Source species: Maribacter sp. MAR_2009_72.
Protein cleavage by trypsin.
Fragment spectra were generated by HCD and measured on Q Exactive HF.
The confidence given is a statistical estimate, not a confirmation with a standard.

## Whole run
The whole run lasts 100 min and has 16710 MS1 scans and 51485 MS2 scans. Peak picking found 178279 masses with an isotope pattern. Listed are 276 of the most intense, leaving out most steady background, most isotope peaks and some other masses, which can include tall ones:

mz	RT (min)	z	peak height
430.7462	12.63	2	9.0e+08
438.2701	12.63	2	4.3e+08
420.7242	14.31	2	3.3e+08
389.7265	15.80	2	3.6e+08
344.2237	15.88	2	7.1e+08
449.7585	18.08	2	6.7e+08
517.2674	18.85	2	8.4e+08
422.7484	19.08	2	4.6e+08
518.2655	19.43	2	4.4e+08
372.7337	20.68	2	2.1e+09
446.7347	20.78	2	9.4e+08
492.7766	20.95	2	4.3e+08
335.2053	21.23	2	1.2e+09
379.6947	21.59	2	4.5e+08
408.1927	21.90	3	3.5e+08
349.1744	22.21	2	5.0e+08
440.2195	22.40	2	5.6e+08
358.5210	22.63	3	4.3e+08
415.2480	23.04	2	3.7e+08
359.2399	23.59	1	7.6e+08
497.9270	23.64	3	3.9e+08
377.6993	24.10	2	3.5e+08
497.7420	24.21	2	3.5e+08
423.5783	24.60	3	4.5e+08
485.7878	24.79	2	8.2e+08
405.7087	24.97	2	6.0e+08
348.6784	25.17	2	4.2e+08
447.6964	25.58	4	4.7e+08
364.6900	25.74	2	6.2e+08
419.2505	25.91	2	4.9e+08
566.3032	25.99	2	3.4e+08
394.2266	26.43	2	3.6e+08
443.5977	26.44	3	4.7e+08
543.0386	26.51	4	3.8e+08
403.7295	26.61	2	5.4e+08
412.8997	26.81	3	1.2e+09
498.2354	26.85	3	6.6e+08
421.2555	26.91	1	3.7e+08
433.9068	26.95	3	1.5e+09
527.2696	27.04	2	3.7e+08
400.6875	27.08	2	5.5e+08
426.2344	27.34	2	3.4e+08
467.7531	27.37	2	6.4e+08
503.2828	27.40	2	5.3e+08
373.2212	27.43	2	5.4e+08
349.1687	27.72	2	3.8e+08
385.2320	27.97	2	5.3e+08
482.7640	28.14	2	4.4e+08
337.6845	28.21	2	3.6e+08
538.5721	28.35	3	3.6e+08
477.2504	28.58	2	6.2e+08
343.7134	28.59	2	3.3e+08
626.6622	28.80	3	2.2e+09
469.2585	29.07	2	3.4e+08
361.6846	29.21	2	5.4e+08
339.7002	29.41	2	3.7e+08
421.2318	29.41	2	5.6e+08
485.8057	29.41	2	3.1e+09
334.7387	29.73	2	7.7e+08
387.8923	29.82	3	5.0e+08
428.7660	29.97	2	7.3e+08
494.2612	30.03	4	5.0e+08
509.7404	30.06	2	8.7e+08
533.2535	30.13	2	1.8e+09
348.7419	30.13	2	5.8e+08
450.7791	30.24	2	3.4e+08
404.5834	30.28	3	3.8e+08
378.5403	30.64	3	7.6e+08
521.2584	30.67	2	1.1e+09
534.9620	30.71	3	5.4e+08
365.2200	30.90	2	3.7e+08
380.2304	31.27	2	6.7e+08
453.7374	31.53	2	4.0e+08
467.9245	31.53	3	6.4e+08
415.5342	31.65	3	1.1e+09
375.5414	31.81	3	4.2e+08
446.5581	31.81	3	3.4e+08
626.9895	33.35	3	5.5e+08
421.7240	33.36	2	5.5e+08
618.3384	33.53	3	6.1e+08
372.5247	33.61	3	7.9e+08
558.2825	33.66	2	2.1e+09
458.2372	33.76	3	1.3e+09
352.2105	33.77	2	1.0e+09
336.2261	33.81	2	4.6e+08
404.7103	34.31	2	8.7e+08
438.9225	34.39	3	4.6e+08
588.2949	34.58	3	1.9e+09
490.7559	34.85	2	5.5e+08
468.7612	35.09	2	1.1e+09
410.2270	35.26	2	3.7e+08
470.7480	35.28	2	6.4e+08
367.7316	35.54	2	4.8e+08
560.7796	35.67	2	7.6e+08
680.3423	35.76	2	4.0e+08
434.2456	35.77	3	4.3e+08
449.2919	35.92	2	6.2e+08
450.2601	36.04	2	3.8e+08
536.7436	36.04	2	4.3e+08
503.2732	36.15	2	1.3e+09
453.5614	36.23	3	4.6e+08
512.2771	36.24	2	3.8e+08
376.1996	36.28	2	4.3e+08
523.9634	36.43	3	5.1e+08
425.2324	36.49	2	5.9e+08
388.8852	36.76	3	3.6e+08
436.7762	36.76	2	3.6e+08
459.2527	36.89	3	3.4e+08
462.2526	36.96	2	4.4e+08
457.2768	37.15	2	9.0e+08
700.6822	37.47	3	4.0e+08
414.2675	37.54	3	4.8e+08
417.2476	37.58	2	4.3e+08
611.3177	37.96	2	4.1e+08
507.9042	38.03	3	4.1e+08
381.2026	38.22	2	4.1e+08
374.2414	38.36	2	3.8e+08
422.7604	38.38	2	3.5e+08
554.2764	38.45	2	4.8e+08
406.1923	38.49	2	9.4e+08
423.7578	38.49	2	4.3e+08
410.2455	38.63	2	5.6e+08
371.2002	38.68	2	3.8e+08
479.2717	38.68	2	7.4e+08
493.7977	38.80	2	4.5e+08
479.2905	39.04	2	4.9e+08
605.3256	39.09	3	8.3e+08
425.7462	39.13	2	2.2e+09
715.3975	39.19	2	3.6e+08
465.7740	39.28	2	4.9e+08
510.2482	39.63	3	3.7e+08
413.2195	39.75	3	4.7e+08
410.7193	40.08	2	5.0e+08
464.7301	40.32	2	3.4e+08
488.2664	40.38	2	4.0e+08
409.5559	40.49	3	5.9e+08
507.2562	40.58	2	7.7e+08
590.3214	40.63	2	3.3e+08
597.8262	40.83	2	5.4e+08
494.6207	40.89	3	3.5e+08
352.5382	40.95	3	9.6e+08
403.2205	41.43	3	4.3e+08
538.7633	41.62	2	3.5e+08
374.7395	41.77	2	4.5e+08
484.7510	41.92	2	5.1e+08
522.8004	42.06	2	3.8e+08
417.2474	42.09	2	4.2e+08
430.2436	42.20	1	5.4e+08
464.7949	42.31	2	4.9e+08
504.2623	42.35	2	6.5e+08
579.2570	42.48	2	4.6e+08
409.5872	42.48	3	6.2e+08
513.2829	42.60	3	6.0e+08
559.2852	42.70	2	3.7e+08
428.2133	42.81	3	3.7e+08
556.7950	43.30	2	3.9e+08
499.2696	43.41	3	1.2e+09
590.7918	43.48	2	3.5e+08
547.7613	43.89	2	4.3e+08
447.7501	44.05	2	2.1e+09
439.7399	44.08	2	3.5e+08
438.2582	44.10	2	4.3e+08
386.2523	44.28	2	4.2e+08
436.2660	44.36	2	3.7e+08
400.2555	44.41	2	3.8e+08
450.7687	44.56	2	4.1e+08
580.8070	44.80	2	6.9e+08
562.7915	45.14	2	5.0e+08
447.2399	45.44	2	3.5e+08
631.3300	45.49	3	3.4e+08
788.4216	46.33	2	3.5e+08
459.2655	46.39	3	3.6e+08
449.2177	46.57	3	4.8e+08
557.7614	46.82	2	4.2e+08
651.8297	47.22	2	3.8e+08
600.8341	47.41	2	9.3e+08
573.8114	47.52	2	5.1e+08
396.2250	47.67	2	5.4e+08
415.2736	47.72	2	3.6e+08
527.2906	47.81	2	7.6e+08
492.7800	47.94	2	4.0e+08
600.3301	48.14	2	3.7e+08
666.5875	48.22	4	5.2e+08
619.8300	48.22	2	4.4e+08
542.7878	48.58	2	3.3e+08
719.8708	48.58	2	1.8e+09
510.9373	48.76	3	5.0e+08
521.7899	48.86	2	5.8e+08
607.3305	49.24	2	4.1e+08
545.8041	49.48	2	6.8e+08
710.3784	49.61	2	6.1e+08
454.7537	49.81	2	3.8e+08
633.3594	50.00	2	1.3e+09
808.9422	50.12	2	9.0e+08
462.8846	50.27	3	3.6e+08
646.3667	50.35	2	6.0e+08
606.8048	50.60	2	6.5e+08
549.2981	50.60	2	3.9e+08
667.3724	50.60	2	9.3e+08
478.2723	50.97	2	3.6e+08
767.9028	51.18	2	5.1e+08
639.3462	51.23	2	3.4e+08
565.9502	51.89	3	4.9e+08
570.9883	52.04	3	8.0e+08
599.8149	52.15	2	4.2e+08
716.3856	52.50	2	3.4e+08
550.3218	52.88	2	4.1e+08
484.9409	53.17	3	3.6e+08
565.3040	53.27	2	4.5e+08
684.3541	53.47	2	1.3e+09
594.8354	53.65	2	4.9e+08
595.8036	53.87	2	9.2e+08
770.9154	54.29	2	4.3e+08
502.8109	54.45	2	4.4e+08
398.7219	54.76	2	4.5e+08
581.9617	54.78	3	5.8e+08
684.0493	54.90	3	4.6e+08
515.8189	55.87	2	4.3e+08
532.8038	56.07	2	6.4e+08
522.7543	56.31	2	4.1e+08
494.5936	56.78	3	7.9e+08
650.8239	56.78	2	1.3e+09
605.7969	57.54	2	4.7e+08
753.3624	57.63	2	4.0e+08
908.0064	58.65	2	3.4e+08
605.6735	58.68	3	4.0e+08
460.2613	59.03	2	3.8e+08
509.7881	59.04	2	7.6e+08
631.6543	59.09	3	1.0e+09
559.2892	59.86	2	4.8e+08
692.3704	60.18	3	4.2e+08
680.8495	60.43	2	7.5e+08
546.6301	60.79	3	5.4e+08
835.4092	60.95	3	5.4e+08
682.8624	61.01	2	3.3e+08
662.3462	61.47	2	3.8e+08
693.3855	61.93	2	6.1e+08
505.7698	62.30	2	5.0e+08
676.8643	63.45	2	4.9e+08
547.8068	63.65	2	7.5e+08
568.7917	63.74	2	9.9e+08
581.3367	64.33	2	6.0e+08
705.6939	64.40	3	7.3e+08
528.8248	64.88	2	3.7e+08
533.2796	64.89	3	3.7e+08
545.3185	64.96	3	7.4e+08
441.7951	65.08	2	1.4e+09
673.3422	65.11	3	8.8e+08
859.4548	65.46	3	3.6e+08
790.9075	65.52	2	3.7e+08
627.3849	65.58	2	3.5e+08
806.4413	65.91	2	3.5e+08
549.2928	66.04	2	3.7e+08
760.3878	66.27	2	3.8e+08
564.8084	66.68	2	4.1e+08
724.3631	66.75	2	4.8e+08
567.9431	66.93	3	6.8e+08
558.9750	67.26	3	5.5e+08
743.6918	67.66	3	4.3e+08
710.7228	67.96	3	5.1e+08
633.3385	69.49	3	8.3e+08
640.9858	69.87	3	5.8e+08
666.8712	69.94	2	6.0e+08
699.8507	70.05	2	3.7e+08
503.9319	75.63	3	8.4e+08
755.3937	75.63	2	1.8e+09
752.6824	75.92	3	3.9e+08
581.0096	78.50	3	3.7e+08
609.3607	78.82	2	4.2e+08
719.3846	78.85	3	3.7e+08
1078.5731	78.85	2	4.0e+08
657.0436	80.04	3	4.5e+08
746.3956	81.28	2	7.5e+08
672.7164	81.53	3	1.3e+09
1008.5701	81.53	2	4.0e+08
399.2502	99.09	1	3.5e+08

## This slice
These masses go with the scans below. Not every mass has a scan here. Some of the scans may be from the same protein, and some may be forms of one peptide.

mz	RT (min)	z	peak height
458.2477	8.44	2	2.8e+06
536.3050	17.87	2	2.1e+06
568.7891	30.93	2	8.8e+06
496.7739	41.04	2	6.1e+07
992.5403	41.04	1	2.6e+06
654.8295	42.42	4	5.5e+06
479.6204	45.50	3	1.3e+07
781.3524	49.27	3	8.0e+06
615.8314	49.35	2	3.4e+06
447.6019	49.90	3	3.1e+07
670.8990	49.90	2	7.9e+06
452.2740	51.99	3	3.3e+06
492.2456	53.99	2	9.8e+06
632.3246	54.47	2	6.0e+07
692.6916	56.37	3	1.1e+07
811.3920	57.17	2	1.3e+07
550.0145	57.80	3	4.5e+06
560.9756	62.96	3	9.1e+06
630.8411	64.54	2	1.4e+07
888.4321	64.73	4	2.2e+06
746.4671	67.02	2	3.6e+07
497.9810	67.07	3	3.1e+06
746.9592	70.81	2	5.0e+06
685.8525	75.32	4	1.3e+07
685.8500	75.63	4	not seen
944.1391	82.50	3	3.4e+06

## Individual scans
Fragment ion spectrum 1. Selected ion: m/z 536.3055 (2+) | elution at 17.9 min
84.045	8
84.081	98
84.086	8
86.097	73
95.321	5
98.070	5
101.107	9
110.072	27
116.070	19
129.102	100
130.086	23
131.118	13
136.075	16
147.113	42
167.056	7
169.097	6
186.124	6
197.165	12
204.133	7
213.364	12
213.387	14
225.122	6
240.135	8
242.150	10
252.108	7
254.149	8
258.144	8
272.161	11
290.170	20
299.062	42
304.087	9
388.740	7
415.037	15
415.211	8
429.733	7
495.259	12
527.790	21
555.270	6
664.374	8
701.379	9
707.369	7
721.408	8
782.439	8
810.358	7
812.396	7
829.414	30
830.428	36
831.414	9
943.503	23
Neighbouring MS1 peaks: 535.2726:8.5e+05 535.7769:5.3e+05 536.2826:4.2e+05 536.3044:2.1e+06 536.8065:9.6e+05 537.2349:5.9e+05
Matched peaks: nothing assigned
Best hit: unidentified

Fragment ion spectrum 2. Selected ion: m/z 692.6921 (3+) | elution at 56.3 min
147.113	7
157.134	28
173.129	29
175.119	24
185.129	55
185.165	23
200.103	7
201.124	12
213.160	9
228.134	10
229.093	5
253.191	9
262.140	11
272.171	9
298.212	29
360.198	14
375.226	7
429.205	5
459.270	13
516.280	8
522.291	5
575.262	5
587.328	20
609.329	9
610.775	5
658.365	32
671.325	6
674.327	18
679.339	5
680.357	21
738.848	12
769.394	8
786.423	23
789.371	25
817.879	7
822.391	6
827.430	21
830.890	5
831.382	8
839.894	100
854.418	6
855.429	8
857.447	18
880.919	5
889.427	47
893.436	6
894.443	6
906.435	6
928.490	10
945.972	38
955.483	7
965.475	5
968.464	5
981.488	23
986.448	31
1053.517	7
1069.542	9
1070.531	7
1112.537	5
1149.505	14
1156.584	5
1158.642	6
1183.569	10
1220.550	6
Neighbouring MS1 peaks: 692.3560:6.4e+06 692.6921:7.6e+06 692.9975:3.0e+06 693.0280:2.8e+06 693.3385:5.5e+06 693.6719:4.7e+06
Matched peaks:
- 175.12: y1
- 1070.53: y8
- 674.33: y10^2
- 738.85: y11^2
- 789.37: y12^2
- 839.89: y13^2
- 889.43: y14^2
- 945.97: y15^2
- 981.49: y16^2
- 185.13: b2
- 298.21: b3
- 906.44: y7-17
- 1053.52: y8-17
- 830.89: y13-18^2
- 831.38: y13-17^2
- 880.92: y14-17^2
- 157.13: a2
- 173.13: int VT-28
- 185.17: int LV-28
- 201.12: int VT
- 213.16: int LV
Best hit: IALVTTENYFNVSEYRR picked at isotope +1, confident, 99%

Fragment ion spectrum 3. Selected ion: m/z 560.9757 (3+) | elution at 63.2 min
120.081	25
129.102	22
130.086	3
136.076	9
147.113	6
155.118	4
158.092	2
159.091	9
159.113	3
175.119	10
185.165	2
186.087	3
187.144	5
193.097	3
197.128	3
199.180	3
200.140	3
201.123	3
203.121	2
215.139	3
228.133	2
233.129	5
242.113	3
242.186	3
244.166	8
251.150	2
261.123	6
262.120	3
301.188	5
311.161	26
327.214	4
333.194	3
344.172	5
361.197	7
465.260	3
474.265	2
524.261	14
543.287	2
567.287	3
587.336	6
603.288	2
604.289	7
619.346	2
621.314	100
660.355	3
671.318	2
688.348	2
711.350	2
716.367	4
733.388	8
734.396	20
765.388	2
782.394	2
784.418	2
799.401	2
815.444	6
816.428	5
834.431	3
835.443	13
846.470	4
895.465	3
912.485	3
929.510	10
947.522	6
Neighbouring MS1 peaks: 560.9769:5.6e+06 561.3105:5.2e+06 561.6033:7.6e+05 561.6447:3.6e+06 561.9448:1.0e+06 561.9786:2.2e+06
Matched peaks:
- 175.12: y1
- 361.20: y2
- 524.26: y3
- 621.31: y4
- 311.16: y4^2
- 734.40: y5
- 835.44: y6
- 784.42: y12^2
- 242.19: b2
- 619.35: b5
- 733.39: b6
- 846.47: b7
- 947.52: b8
- 474.27: b8^2
- 158.09: y1-17
- 344.17: y2-17
- 604.29: y4-17
- 716.37: b6-17
- 929.51: b8-18
- 465.26: b8-18^2
- 187.14: int LT-28
- 197.13: int LT-18
- 200.14: int NL-28
- 215.14: int LT
- 228.13: int NL
- 233.13: int PY-28
- 261.12: int PY
- 262.12: int FN
- 120.08: immonium F
- 136.08: immonium Y
- 159.09: immonium W
Best hit: IKETFNLTIPYWR, confident, 99%

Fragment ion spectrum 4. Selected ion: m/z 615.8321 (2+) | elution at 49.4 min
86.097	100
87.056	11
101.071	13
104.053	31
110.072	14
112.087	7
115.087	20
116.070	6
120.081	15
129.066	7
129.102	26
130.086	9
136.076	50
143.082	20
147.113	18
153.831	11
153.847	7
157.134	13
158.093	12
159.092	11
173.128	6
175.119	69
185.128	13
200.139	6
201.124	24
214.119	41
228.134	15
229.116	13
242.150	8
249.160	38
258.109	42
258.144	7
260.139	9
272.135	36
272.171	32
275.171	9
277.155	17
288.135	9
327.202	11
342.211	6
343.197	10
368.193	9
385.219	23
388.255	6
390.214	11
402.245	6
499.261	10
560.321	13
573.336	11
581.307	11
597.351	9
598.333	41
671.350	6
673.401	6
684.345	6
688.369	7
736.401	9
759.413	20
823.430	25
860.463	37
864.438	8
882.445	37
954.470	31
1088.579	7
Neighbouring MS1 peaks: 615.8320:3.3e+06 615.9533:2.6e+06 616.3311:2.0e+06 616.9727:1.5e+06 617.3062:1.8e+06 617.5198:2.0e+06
Matched peaks:
- 175.12: y1
- 402.25: y3
- 759.41: y6
- 860.46: y7
- 258.11: b2
- 158.09: y1-17
- 272.14: y2-17
- 385.22: y3-17
- 499.26: y4-18
- 101.07: a1
- 343.20: a3
- 86.10: immonium L/I
- 87.06: immonium N
- 112.09: immonium R-17
Best hit: QELTKNDINR, tentative, 50%

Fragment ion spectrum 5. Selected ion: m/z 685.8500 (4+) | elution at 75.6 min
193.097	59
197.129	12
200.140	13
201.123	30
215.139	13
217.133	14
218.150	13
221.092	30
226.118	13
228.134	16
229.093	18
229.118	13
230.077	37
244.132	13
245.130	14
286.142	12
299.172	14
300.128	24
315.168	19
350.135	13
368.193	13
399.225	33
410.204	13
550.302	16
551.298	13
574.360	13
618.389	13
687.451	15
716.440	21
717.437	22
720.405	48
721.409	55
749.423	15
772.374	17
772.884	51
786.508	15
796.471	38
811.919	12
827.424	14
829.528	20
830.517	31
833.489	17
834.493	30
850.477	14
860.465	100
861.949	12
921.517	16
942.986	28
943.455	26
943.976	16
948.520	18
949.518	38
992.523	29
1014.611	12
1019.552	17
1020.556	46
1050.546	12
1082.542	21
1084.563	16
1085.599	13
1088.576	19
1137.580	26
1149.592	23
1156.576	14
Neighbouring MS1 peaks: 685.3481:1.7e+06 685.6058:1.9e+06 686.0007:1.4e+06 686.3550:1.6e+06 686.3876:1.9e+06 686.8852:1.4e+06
Matched peaks:
- 218.15: y2
- 827.42: y7
- 1084.56: y9
- 772.88: y13^2
- 244.13: b2
- 772.37: b6
- 1082.54: b9
- 200.14: y2-18
- 201.12: y2-17
- 226.12: b2-18
Best hit: DKVWWGPVNIPFESEKFDALYAK picked at isotope +1, leaning, 75%

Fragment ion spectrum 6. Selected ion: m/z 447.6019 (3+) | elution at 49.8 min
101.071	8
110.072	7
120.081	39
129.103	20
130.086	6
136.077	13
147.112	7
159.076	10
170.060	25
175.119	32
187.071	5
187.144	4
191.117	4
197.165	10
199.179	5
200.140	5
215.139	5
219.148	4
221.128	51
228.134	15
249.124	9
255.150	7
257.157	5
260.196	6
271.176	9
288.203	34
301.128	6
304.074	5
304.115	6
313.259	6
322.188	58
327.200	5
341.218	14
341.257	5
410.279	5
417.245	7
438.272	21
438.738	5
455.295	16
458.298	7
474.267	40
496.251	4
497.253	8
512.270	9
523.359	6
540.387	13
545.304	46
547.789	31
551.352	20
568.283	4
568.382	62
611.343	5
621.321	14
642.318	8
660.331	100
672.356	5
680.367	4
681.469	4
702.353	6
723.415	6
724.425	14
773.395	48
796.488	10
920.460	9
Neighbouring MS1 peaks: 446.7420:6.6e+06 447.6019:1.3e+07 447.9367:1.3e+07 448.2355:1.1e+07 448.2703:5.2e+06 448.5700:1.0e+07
Matched peaks:
- 175.12: y1
- 288.20: y2
- 417.25: y3
- 474.27: y4
- 545.30: y5
- 660.33: y6
- 341.26: b3
- 455.30: b4
- 568.38: b5
- 681.47: b6
- 796.49: b7
- 271.18: y2-17
- 642.32: y6-18
- 438.27: b4-17
- 219.15: b4-18^2
- 551.35: b5-17
- 313.26: a3
- 540.39: a5
- 159.08: int DA-28
- 187.07: int DA
- 200.14: int IN-28
- 228.13: int IN
- 327.20: int VIN
- 341.22: int INL
Best hit: KVINLLDAGELR, confident, 99%

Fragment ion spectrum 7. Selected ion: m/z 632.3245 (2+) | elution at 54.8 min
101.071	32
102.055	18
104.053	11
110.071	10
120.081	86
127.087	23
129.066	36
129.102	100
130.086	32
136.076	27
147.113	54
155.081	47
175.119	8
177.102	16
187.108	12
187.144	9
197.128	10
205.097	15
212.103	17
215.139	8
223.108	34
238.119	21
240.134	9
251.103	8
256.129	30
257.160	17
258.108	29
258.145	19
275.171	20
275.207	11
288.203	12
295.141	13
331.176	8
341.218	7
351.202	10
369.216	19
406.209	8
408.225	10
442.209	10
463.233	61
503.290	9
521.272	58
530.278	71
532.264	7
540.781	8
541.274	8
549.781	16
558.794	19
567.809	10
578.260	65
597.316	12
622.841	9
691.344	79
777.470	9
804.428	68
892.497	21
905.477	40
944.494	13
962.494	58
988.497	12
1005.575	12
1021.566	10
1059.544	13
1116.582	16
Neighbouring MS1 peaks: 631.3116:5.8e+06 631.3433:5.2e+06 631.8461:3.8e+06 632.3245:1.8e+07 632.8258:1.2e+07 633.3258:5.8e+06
Matched peaks:
- 147.11: y1
- 275.17: y2
- 406.21: y3
- 463.23: y4
- 578.26: y5
- 691.34: y6
- 804.43: y7
- 905.48: y8
- 962.49: y9
- 1059.54: y10
- 530.28: y10^2
- 1116.58: y11
- 558.79: y11^2
- 205.10: b2
- 129.10: y1-18
- 130.09: y1-17
- 257.16: y2-18
- 258.15: y2-17
- 944.49: y9-18
- 521.27: y10-18^2
- 549.78: y11-18^2
- 442.21: b5-18
- 177.10: a2
- 127.09: int GP-28
- 155.08: int GP
- 187.14: int TL-28
- 197.13: int TL-18
- 212.10: int GPG
- 215.14: int TL
- 238.12: int PGT-18
- 256.13: int PGT
- 369.22: int PGTL
- 101.07: immonium Q
- 104.05: immonium M
- 120.08: immonium F
Best hit: FGPGTLIDGMQK, confident, 99%

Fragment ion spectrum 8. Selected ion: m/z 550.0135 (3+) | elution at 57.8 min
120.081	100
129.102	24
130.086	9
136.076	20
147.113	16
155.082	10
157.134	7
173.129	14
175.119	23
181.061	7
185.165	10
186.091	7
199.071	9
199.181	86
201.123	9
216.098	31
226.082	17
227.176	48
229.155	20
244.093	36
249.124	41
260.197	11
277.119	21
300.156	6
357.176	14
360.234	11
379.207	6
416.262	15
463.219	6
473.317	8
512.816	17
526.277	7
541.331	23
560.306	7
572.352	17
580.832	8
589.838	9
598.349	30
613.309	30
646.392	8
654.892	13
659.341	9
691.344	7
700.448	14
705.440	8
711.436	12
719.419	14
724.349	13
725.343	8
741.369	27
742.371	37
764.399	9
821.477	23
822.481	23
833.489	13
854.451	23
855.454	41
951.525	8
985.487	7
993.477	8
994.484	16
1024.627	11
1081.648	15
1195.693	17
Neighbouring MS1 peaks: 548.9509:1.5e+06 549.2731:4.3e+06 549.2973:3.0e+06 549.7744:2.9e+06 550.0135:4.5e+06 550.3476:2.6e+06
Matched peaks:
- 175.12: y1
- 360.23: y3
- 473.32: y4
- 700.45: y6
- 1024.63: y9
- 512.82: y9^2
- 1081.65: y10
- 541.33: y10^2
- 1195.69: y11
- 598.35: y11^2
- 654.89: y12^2
- 711.44: y13^2
- 227.18: b2
- 589.84: y11-17^2
- 199.18: a2
Best hit: IIIINGPNLNLLGKR, confident, 99%
Looks chimeric with: NELQSFFGR, charge 2, m/z 549.27; its peaks: b2 244.09, b3 357.18, y3 379.21, y4 526.28, y5 613.31, y6 741.37, y7 854.45

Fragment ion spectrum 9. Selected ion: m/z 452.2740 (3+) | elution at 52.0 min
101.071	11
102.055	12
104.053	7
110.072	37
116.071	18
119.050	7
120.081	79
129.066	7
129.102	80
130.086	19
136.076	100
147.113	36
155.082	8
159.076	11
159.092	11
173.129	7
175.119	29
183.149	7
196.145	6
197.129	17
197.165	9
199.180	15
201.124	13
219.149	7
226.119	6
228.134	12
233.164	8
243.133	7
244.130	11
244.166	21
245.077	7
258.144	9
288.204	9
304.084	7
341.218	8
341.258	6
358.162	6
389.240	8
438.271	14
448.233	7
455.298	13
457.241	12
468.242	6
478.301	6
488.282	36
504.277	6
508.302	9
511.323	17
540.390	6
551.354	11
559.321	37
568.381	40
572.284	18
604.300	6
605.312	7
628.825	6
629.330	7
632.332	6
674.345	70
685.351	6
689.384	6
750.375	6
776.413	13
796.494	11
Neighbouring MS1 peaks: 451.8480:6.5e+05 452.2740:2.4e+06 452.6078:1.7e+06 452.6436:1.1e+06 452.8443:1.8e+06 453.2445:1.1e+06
Compared with scan 6, the neutral mass is about 14.02 Da heavier. The peaks in common include that scan's b3, b4, b5, b7, y1 and y2. Moved by the same mass: scan 6's y4 to 488.28, y5 to 559.32, y6 to 674.35.
Matched peaks:
- 175.12: y1
- 288.20: y2
- 488.28: y4
- 559.32: y5
- 674.35: y6
- 341.26: b3
- 455.30: b4
- 568.38: b5
- 796.49: b7
- 438.27: b4-17
- 219.15: b4-18^2
- 551.35: b5-17
- 540.39: a5
- 341.22: int INL
Best hit: KVINLLDAGE(+14.02)LR, fairly confident, 85%

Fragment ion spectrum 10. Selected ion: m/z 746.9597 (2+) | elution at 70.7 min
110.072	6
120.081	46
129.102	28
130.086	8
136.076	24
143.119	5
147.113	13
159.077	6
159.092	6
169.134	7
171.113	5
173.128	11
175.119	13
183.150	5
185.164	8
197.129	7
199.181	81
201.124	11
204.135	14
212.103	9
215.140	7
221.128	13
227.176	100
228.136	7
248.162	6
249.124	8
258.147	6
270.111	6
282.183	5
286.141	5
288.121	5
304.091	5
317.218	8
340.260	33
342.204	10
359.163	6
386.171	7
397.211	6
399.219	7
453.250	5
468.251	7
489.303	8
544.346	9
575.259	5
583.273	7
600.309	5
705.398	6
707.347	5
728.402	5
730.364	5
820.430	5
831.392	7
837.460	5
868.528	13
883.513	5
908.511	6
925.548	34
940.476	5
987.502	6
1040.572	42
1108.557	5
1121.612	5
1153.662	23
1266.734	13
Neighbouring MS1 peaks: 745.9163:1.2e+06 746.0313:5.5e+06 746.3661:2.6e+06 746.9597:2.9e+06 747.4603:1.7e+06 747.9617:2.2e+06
Matched peaks:
- 147.11: y1
- 204.14: y2
- 317.22: y3
- 544.35: y5
- 868.53: y8
- 925.55: y9
- 1040.57: y10
- 1153.66: y11
- 1266.73: y12
- 227.18: b2
- 340.26: b3
- 129.10: y1-18
- 130.09: y1-17
- 199.18: a2
- 143.12: int LG-28
- 171.11: int LG
- 212.10: int PN
- 228.14: int NL
- 270.11: int N(+0.98)GP
- 286.14: int IN(+0.98)G
- 342.20: int IIN(+0.98)
Best hit: IIIIN(+0.98)GPNLNLLGK, confident, 99%

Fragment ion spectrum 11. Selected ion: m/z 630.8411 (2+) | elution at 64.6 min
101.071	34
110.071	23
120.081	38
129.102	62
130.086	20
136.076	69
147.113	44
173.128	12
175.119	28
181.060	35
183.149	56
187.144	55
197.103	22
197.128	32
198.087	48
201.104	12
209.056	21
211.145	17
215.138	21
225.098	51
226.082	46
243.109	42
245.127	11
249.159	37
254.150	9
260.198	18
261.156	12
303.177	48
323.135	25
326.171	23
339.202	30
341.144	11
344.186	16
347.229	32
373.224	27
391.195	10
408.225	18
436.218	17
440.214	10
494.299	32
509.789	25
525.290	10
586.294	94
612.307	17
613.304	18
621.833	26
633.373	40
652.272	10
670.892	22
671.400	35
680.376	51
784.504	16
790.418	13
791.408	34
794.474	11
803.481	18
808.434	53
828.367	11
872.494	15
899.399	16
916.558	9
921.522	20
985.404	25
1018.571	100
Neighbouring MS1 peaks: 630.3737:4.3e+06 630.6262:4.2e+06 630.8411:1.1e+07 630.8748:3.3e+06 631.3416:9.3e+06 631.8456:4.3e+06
Matched peaks:
- 147.11: y1
- 260.20: y2
- 347.23: y3
- 494.30: y4
- 680.38: y5
- 808.43: y6
- 921.52: y7
- 1018.57: y8
- 509.79: y8^2
- 243.11: b2
- 129.10: y1-18
- 130.09: y1-17
- 790.42: y6-18
- 791.41: y6-17
- 225.10: b2-18
- 226.08: b2-17
- 323.14: b3-17
- 436.22: b4-17
- 101.07: a1
- 621.83: parent-18^2
- 339.20: int PIQ
- 120.08: immonium F
Best hit: QNPIQWFSLK, confident, 99%

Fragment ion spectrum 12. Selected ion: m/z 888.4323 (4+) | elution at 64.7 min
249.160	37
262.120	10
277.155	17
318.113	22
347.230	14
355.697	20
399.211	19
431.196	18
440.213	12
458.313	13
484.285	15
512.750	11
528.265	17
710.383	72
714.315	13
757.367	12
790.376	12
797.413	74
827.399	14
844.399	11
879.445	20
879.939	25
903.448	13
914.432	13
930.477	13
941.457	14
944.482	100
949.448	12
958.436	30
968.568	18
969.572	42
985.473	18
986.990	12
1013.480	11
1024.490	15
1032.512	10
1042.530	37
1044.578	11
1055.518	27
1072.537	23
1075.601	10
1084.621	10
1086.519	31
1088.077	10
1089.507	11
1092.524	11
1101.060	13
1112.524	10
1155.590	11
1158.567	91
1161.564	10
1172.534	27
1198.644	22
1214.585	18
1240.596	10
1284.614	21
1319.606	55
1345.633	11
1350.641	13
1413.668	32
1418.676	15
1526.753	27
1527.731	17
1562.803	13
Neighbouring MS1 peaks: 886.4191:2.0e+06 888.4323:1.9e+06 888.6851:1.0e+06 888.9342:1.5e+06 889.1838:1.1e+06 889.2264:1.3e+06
Matched peaks: nothing assigned
Best hit: unassigned

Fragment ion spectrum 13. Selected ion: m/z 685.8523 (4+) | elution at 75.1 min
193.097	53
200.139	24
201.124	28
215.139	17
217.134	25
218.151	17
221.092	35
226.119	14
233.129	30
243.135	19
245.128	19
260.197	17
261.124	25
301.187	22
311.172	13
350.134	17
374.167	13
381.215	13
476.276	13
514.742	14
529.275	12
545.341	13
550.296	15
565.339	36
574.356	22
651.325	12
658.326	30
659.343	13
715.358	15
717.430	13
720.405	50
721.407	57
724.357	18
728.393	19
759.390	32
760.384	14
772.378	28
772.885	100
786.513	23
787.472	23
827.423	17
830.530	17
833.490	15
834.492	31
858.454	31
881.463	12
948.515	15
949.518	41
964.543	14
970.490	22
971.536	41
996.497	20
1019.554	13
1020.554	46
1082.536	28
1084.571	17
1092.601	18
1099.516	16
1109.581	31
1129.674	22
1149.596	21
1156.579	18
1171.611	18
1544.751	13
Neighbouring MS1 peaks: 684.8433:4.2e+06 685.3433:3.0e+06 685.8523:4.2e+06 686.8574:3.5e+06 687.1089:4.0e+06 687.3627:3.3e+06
Matched peaks:
- 218.15: y2
- 381.22: y3
- 565.34: y5
- 827.42: y7
- 1084.57: y9
- 1171.61: y10
- 724.36: y12^2
- 1544.75: y13
- 772.89: y13^2
- 529.28: b4
- 715.36: b5
- 772.38: b6
- 1082.54: b9
- 200.14: y2-18
- 201.12: y2-17
- 226.12: b2-18
- 311.17: int PVN
Best hit: DKVWWGPVNIPFESEKFDALYAK picked at isotope +1, confident, 99%

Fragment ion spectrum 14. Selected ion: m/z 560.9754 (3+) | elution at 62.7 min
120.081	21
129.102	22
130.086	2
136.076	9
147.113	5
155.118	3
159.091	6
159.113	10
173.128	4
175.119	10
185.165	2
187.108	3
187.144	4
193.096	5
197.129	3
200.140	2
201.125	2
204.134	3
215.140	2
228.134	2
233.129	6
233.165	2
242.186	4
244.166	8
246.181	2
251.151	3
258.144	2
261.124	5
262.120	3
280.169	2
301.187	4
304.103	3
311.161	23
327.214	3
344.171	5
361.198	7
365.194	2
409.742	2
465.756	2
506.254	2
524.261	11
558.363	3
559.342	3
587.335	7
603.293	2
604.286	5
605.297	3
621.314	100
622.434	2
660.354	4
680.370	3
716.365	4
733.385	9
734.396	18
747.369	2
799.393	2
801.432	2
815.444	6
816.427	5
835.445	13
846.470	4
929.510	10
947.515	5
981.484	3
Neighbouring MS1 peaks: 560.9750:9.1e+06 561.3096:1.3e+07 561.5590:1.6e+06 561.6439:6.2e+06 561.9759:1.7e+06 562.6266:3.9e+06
The same precursor as scan 3. Shared peaks include that scan's b8, y1, y2, y3, y4, y4^2, y5 and y6.
Matched peaks:
- 175.12: y1
- 361.20: y2
- 524.26: y3
- 621.31: y4
- 311.16: y4^2
- 734.40: y5
- 835.45: y6
- 242.19: b2
- 733.39: b6
- 846.47: b7
- 947.52: b8
- 344.17: y2-17
- 506.25: y3-18
- 604.29: y4-17
- 716.37: b6-17
- 929.51: b8-18
- 187.14: int LT-28
- 197.13: int LT-18
- 200.14: int NL-28
- 215.14: int LT
- 228.13: int NL
- 233.13: int PY-28
- 258.14: int KE
- 261.12: int PY
- 262.12: int FN
- 120.08: immonium F
- 136.08: immonium Y
- 159.09: immonium W
Best hit: IKETFNLTIPYWR, confident, 98%

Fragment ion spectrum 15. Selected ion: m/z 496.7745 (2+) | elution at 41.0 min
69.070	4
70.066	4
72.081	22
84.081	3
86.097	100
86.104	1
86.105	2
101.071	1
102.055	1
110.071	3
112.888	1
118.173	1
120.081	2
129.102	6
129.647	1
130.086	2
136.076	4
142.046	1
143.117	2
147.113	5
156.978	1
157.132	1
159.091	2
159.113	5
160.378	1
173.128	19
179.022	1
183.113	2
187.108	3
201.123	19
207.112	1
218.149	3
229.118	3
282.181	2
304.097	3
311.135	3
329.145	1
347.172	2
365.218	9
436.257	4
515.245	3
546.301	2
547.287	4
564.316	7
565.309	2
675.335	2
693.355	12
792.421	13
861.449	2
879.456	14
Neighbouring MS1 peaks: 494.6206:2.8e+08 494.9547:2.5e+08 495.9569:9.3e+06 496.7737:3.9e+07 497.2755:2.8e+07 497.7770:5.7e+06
Matched peaks:
- 147.11: y1
- 218.15: y2
- 365.22: y3
- 436.26: y4
- 564.32: y5
- 693.36: y6
- 792.42: y7
- 879.46: y8
- 201.12: b2
- 129.10: y1-18
- 130.09: y1-17
- 547.29: y5-17
- 861.45: y8-18
- 183.11: b2-18
- 282.18: b3-18
- 173.13: a2
- 159.11: int SV-28
- 187.11: int SV
- 229.12: int VE
- 311.14: int EQA-18
- 329.15: int EQA
- 347.17: int QAF
- 72.08: immonium V
- 84.08: immonium K-17
- 86.10: immonium L/I
- 101.07: immonium Q
- 102.06: immonium E
- 120.08: immonium F
Best hit: ISVEQAFAK, confident, 99%

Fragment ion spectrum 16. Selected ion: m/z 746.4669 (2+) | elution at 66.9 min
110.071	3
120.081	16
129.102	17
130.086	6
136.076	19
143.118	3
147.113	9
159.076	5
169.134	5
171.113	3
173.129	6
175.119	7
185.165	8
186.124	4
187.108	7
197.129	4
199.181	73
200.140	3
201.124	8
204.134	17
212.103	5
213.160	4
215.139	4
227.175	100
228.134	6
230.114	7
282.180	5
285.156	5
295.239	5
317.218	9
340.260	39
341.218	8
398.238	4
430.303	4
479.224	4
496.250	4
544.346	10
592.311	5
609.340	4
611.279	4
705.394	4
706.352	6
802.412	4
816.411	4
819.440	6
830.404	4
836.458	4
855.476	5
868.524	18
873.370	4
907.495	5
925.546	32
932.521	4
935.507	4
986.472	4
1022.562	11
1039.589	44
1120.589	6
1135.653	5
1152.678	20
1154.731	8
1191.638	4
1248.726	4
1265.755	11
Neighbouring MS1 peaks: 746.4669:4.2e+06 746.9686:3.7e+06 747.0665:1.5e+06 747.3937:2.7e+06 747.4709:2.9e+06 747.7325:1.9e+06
Against scan 10, this peptide measures about 0.99 Da lighter. Recurring here: that scan's b2, b3, y1, y2, y3, y5, y8 and y9. Shifted by that mass: scan 10's y10 to 1039.59, y11 to 1152.68, y12 to 1265.76.
Matched peaks:
- 147.11: y1
- 204.13: y2
- 317.22: y3
- 430.30: y4
- 544.35: y5
- 868.52: y8
- 925.55: y9
- 1039.59: y10
- 1152.68: y11
- 1265.76: y12
- 227.18: b2
- 340.26: b3
- 129.10: y1-18
- 130.09: y1-17
- 186.12: y2-18
- 187.11: y2-17
- 1022.56: y10-17
- 1135.65: y11-17
- 1248.73: y12-17
- 199.18: a2
- 143.12: int LG-28
- 171.11: int LG
- 200.14: int IN-28
- 212.10: int PN
- 228.13: int IN
- 285.16: int ING
- 341.22: int IIN
- 398.24: int IING
Best hit: IIIINGPNLNLLGK, confident, 99%

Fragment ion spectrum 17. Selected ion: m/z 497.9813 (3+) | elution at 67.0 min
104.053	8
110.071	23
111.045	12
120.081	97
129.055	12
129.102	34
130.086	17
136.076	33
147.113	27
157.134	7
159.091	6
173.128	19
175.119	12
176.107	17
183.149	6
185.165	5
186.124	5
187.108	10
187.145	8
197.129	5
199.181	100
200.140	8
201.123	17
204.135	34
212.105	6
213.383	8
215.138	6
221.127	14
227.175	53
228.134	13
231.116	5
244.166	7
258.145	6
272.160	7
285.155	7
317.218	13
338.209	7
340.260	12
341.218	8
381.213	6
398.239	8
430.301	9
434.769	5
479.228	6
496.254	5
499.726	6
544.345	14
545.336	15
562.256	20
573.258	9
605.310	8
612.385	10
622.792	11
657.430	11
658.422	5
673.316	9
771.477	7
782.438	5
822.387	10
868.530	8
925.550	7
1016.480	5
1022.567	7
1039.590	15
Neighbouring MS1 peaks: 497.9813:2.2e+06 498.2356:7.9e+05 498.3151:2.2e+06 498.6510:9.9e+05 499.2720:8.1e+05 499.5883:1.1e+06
The same neutral mass as scan 16, at another charge and at about the same time. The peaks in common include that scan's y1, y2, y3, y4, y5, y8, y9 and y10.
Matched peaks:
- 147.11: y1
- 204.14: y2
- 317.22: y3
- 430.30: y4
- 544.35: y5
- 657.43: y6
- 771.48: y7
- 868.53: y8
- 434.77: y8^2
- 925.55: y9
- 1039.59: y10
- 227.18: b2
- 340.26: b3
- 129.10: y1-18
- 130.09: y1-17
- 186.12: y2-18
- 187.11: y2-17
- 1022.57: y10-17
- 199.18: a2
- 285.16: int ING
- 341.22: int IIN
- 398.24: int IING
Best hit: IIIINGPNLNLLGK, confident, 99%

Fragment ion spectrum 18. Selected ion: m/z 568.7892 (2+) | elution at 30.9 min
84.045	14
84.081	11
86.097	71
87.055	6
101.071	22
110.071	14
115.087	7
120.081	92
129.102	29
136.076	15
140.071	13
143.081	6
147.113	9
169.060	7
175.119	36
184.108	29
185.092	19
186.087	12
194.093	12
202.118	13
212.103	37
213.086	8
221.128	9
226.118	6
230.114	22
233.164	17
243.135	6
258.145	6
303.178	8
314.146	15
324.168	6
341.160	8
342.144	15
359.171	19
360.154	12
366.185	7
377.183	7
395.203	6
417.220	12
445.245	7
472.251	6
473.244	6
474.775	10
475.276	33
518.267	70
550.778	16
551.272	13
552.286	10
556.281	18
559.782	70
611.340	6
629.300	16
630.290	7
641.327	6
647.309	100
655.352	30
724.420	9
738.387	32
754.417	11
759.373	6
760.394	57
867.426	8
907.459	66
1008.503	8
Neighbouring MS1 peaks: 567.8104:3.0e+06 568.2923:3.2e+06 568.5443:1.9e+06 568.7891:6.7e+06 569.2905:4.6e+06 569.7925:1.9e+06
Matched peaks:
- 175.12: y1
- 303.18: y2
- 417.22: y3
- 518.27: y4
- 647.31: y5
- 760.39: y6
- 907.46: y7
- 1008.50: y8
- 230.11: b2
- 377.18: b3
- 629.30: y5-18
- 630.29: y5-17
- 212.10: b2-18
- 213.09: b2-17
- 359.17: b3-18
- 360.15: b3-17
- 472.25: b4-18
- 473.24: b4-17
- 101.07: a1
- 202.12: a2
- 559.78: parent-18^2
- 243.14: int LE
- 84.05: immonium E-18
- 86.10: immonium L/I
- 87.06: immonium N
- 120.08: immonium F
Best hit: QTFLETNQR, confident, 99%

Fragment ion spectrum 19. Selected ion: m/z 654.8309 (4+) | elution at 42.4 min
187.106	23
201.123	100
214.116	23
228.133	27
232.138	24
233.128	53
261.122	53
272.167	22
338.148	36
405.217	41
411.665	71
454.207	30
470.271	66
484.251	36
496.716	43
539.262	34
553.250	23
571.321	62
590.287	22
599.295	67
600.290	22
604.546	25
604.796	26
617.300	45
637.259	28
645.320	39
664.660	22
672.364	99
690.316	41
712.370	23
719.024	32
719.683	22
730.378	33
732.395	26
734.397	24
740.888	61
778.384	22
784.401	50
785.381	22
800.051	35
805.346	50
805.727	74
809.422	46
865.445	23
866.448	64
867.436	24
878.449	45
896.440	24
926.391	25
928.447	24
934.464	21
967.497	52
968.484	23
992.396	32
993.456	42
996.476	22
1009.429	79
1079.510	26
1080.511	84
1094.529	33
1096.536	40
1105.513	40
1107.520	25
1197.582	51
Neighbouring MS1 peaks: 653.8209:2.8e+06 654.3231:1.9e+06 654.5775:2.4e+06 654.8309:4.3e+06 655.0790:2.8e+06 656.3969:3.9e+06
Matched peaks: nothing assigned
Best hit: unidentified

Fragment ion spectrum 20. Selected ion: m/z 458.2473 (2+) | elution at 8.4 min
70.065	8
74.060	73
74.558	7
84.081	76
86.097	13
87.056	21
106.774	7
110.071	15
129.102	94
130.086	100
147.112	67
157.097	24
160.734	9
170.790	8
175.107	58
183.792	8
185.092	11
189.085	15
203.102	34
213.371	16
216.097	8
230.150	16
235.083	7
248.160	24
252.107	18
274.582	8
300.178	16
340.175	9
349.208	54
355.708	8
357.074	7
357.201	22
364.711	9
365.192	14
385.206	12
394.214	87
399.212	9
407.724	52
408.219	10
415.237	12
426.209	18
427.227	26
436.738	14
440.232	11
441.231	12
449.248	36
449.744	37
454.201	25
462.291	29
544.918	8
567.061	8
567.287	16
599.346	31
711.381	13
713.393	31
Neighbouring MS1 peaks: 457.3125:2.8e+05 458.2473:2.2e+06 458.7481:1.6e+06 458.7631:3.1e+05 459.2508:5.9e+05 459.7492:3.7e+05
Matched peaks:
- 147.11: y1
- 248.16: y2
- 349.21: y3
- 462.29: y4
- 599.35: y5
- 300.18: y5^2
- 713.39: y6
- 357.20: y6^2
- 407.72: y7^2
- 203.10: b2
- 454.20: b4
- 567.29: b5
- 129.10: y1-18
- 130.09: y1-17
- 230.15: y2-18
- 399.21: y7-17^2
- 185.09: b2-18
- 74.06: a1
- 175.11: a2
- 426.21: a4
- 216.10: int TN
- 252.11: int NH
- 365.19: int NHI
- 84.08: immonium K-17
- 86.10: immonium L/I
- 87.06: immonium N
- 110.07: immonium H
Best hit: TTNHITTK, confident, 99%

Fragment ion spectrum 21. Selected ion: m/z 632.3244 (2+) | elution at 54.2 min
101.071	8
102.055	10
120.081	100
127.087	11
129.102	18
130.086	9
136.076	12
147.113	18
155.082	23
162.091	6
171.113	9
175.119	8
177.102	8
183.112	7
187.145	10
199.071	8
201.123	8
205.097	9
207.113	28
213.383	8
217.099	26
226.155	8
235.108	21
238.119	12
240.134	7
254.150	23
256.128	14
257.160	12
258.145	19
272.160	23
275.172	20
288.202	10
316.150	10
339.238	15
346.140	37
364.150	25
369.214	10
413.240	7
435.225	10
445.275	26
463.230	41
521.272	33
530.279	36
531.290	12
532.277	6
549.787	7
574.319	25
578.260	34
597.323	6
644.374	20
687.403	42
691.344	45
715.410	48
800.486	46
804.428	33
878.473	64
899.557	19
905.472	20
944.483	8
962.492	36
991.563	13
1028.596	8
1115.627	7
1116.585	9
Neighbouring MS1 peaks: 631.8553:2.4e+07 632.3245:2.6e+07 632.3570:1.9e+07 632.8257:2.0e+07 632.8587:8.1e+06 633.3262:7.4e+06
The same precursor as scan 7. Shared peaks include scan 7's y2, y4, y5, y6, y7, y8, y9 and y10^2.
Matched peaks:
- 147.11: y1
- 275.17: y2
- 463.23: y4
- 578.26: y5
- 691.34: y6
- 804.43: y7
- 905.47: y8
- 962.49: y9
- 530.28: y10^2
- 205.10: b2
- 129.10: y1-18
- 130.09: y1-17
- 257.16: y2-18
- 258.15: y2-17
- 944.48: y9-18
- 521.27: y10-18^2
- 549.79: y11-18^2
- 177.10: a2
- 238.12: int PGT-18
- 254.15: int GTL-18
- 256.13: int PGT
- 272.16: int GTL
- 369.21: int PGTL
- 597.32: int PGTLID
- 101.07: immonium Q
- 120.08: immonium F
Best hit: FGPGTLIDGMQK, confident, 99%
Looks chimeric with: FSEVIIEGLQK, charge 2, m/z 631.85; its peaks: b2 235.11, b3 364.15, y4 445.28, y5 574.32, y6 687.40, y7 800.49, y8 899.56, y9 1028.60, y10 1115.63

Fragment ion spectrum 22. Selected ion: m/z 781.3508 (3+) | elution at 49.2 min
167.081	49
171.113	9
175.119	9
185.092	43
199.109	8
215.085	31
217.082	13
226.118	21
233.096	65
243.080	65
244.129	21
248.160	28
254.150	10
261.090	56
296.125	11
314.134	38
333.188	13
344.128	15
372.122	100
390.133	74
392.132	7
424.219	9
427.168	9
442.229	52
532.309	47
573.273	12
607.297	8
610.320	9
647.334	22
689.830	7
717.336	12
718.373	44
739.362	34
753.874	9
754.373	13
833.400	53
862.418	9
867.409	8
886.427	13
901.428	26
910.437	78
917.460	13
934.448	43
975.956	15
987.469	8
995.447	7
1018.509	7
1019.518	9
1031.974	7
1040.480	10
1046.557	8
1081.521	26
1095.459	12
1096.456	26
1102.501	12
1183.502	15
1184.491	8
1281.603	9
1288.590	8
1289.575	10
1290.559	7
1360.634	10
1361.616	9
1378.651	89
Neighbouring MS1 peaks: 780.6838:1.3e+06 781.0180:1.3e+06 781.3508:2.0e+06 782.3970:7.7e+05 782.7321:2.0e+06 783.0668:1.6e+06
Matched peaks:
- 248.16: y2
- 532.31: y5
- 647.33: y6
- 718.37: y7
- 833.40: y8
- 934.45: y9
- 1081.52: y10
- 1281.60: y12
- 1378.65: y13
- 689.83: y13^2
- 753.87: y14^2
- 910.44: y17^2
- 975.96: y18^2
- 1040.48: y19^2
- 261.09: b2
- 390.13: b3
- 1360.63: y13-18
- 1361.62: y13-17
- 901.43: y17-18^2
- 1031.97: y19-17^2
- 243.08: b2-18
- 372.12: b3-18
- 233.10: a2
- 171.11: int PT-28
- 199.11: int PT
- 217.08: int TD
- 244.13: int DK
- 296.13: int PTD-18
- 314.13: int PTD
- 392.13: int MEM
- 442.23: int PTDK
- 610.32: int PTDKPA
- 754.37: y14^2 13C
Best hit: EMEMPTDKPAEFTDADGNITK picked at isotope +2, confident, 99%

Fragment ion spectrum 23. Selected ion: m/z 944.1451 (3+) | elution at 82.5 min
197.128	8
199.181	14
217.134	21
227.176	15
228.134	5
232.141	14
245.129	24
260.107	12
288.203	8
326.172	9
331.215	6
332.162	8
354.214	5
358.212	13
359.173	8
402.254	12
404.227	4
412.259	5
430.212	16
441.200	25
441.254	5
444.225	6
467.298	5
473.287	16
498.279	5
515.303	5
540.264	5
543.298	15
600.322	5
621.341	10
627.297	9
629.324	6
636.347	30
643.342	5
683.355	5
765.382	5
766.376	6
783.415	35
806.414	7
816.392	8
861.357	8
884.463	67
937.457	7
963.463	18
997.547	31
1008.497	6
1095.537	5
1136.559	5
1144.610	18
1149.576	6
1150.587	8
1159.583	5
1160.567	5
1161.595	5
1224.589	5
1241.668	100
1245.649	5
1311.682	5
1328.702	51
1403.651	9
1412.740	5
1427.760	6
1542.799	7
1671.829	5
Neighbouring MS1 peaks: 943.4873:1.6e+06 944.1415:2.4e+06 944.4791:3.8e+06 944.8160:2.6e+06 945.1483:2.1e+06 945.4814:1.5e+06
Matched peaks:
- 232.14: y2
- 473.29: y5
- 636.35: y6
- 783.42: y7
- 884.46: y8
- 997.55: y9
- 1144.61: y10
- 1241.67: y11
- 621.34: y11^2
- 1328.70: y12
- 1427.76: y13
- 1542.80: y14
- 1671.83: y15
- 260.11: b3
- 359.17: b4
- 430.21: b5
- 543.30: b6
- 600.32: b7
- 816.39: b9
- 963.46: b10
- 1159.58: b12
- 1403.65: b14
- 1311.68: y12-17
- 683.36: b8-18
- 515.30: a6
- 197.13: int PV
- 217.13: int FP-28
- 228.13: int AVG
- 245.13: int FP
- 326.17: int PVE
- 332.16: int SPF
- 358.21: int PFL
- 441.20: int PVED
- 540.26: int PVEDV
- 627.30: int PVEDVS
Best hit: AGMVALGTDFPVEDVSPFLTFYAAVGR, confident, 99%

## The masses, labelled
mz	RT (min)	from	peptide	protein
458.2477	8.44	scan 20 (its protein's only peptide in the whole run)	TTNHITTK	Osmotically inducible protein OsmC (A0A223VBI0) (rests on one peptide)
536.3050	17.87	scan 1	unassigned	-
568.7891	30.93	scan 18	QTFLETNQR	-
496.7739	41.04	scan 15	ISVEQAFAK	-
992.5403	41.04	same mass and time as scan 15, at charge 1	ISVEQAFAK	-
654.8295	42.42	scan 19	unassigned	-
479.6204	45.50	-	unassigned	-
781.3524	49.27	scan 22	EMEMPTDKPAEFTDADGNITK picked at isotope +2	-
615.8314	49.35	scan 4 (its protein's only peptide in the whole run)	QELTKNDINR (uncertain)	Nitroreductase family protein (A0ABU7IS56), if the peptide is right (rests on one peptide)
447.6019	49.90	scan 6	KVINLLDAGELR	-
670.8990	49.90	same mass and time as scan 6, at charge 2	KVINLLDAGELR	-
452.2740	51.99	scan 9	KVINLLDAGE(+14.02)LR	-
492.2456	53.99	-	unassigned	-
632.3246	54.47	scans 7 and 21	FGPGTLIDGMQK	-
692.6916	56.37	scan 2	IALVTTENYFNVSEYRR picked at isotope +1	-
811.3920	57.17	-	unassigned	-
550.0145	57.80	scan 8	IIIINGPNLNLLGKR	aroQ
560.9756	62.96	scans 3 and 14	IKETFNLTIPYWR	-
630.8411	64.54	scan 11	QNPIQWFSLK	-
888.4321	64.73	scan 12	unassigned	-
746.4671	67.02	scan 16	IIIINGPNLNLLGK	aroQ
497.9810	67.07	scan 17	IIIINGPNLNLLGK	aroQ
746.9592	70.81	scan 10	IIIIN(+0.98)GPNLNLLGK	aroQ
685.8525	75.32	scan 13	DKVWWGPVNIPFESEKFDALYAK picked at isotope +1	-
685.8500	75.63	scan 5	DKVWWGPVNIPFESEKFDALYAK picked at isotope +1 (uncertain)	-
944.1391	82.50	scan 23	AGMVALGTDFPVEDVSPFLTFYAAVGR	-

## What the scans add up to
- Scans 8, 10, 16 and 17: 2 peptides of 3-dehydroquinate dehydratase (aroQ, A0ABY0U5I9, Maribacter dokdonensis). These scans cover residues 3-17 of its 138 residues.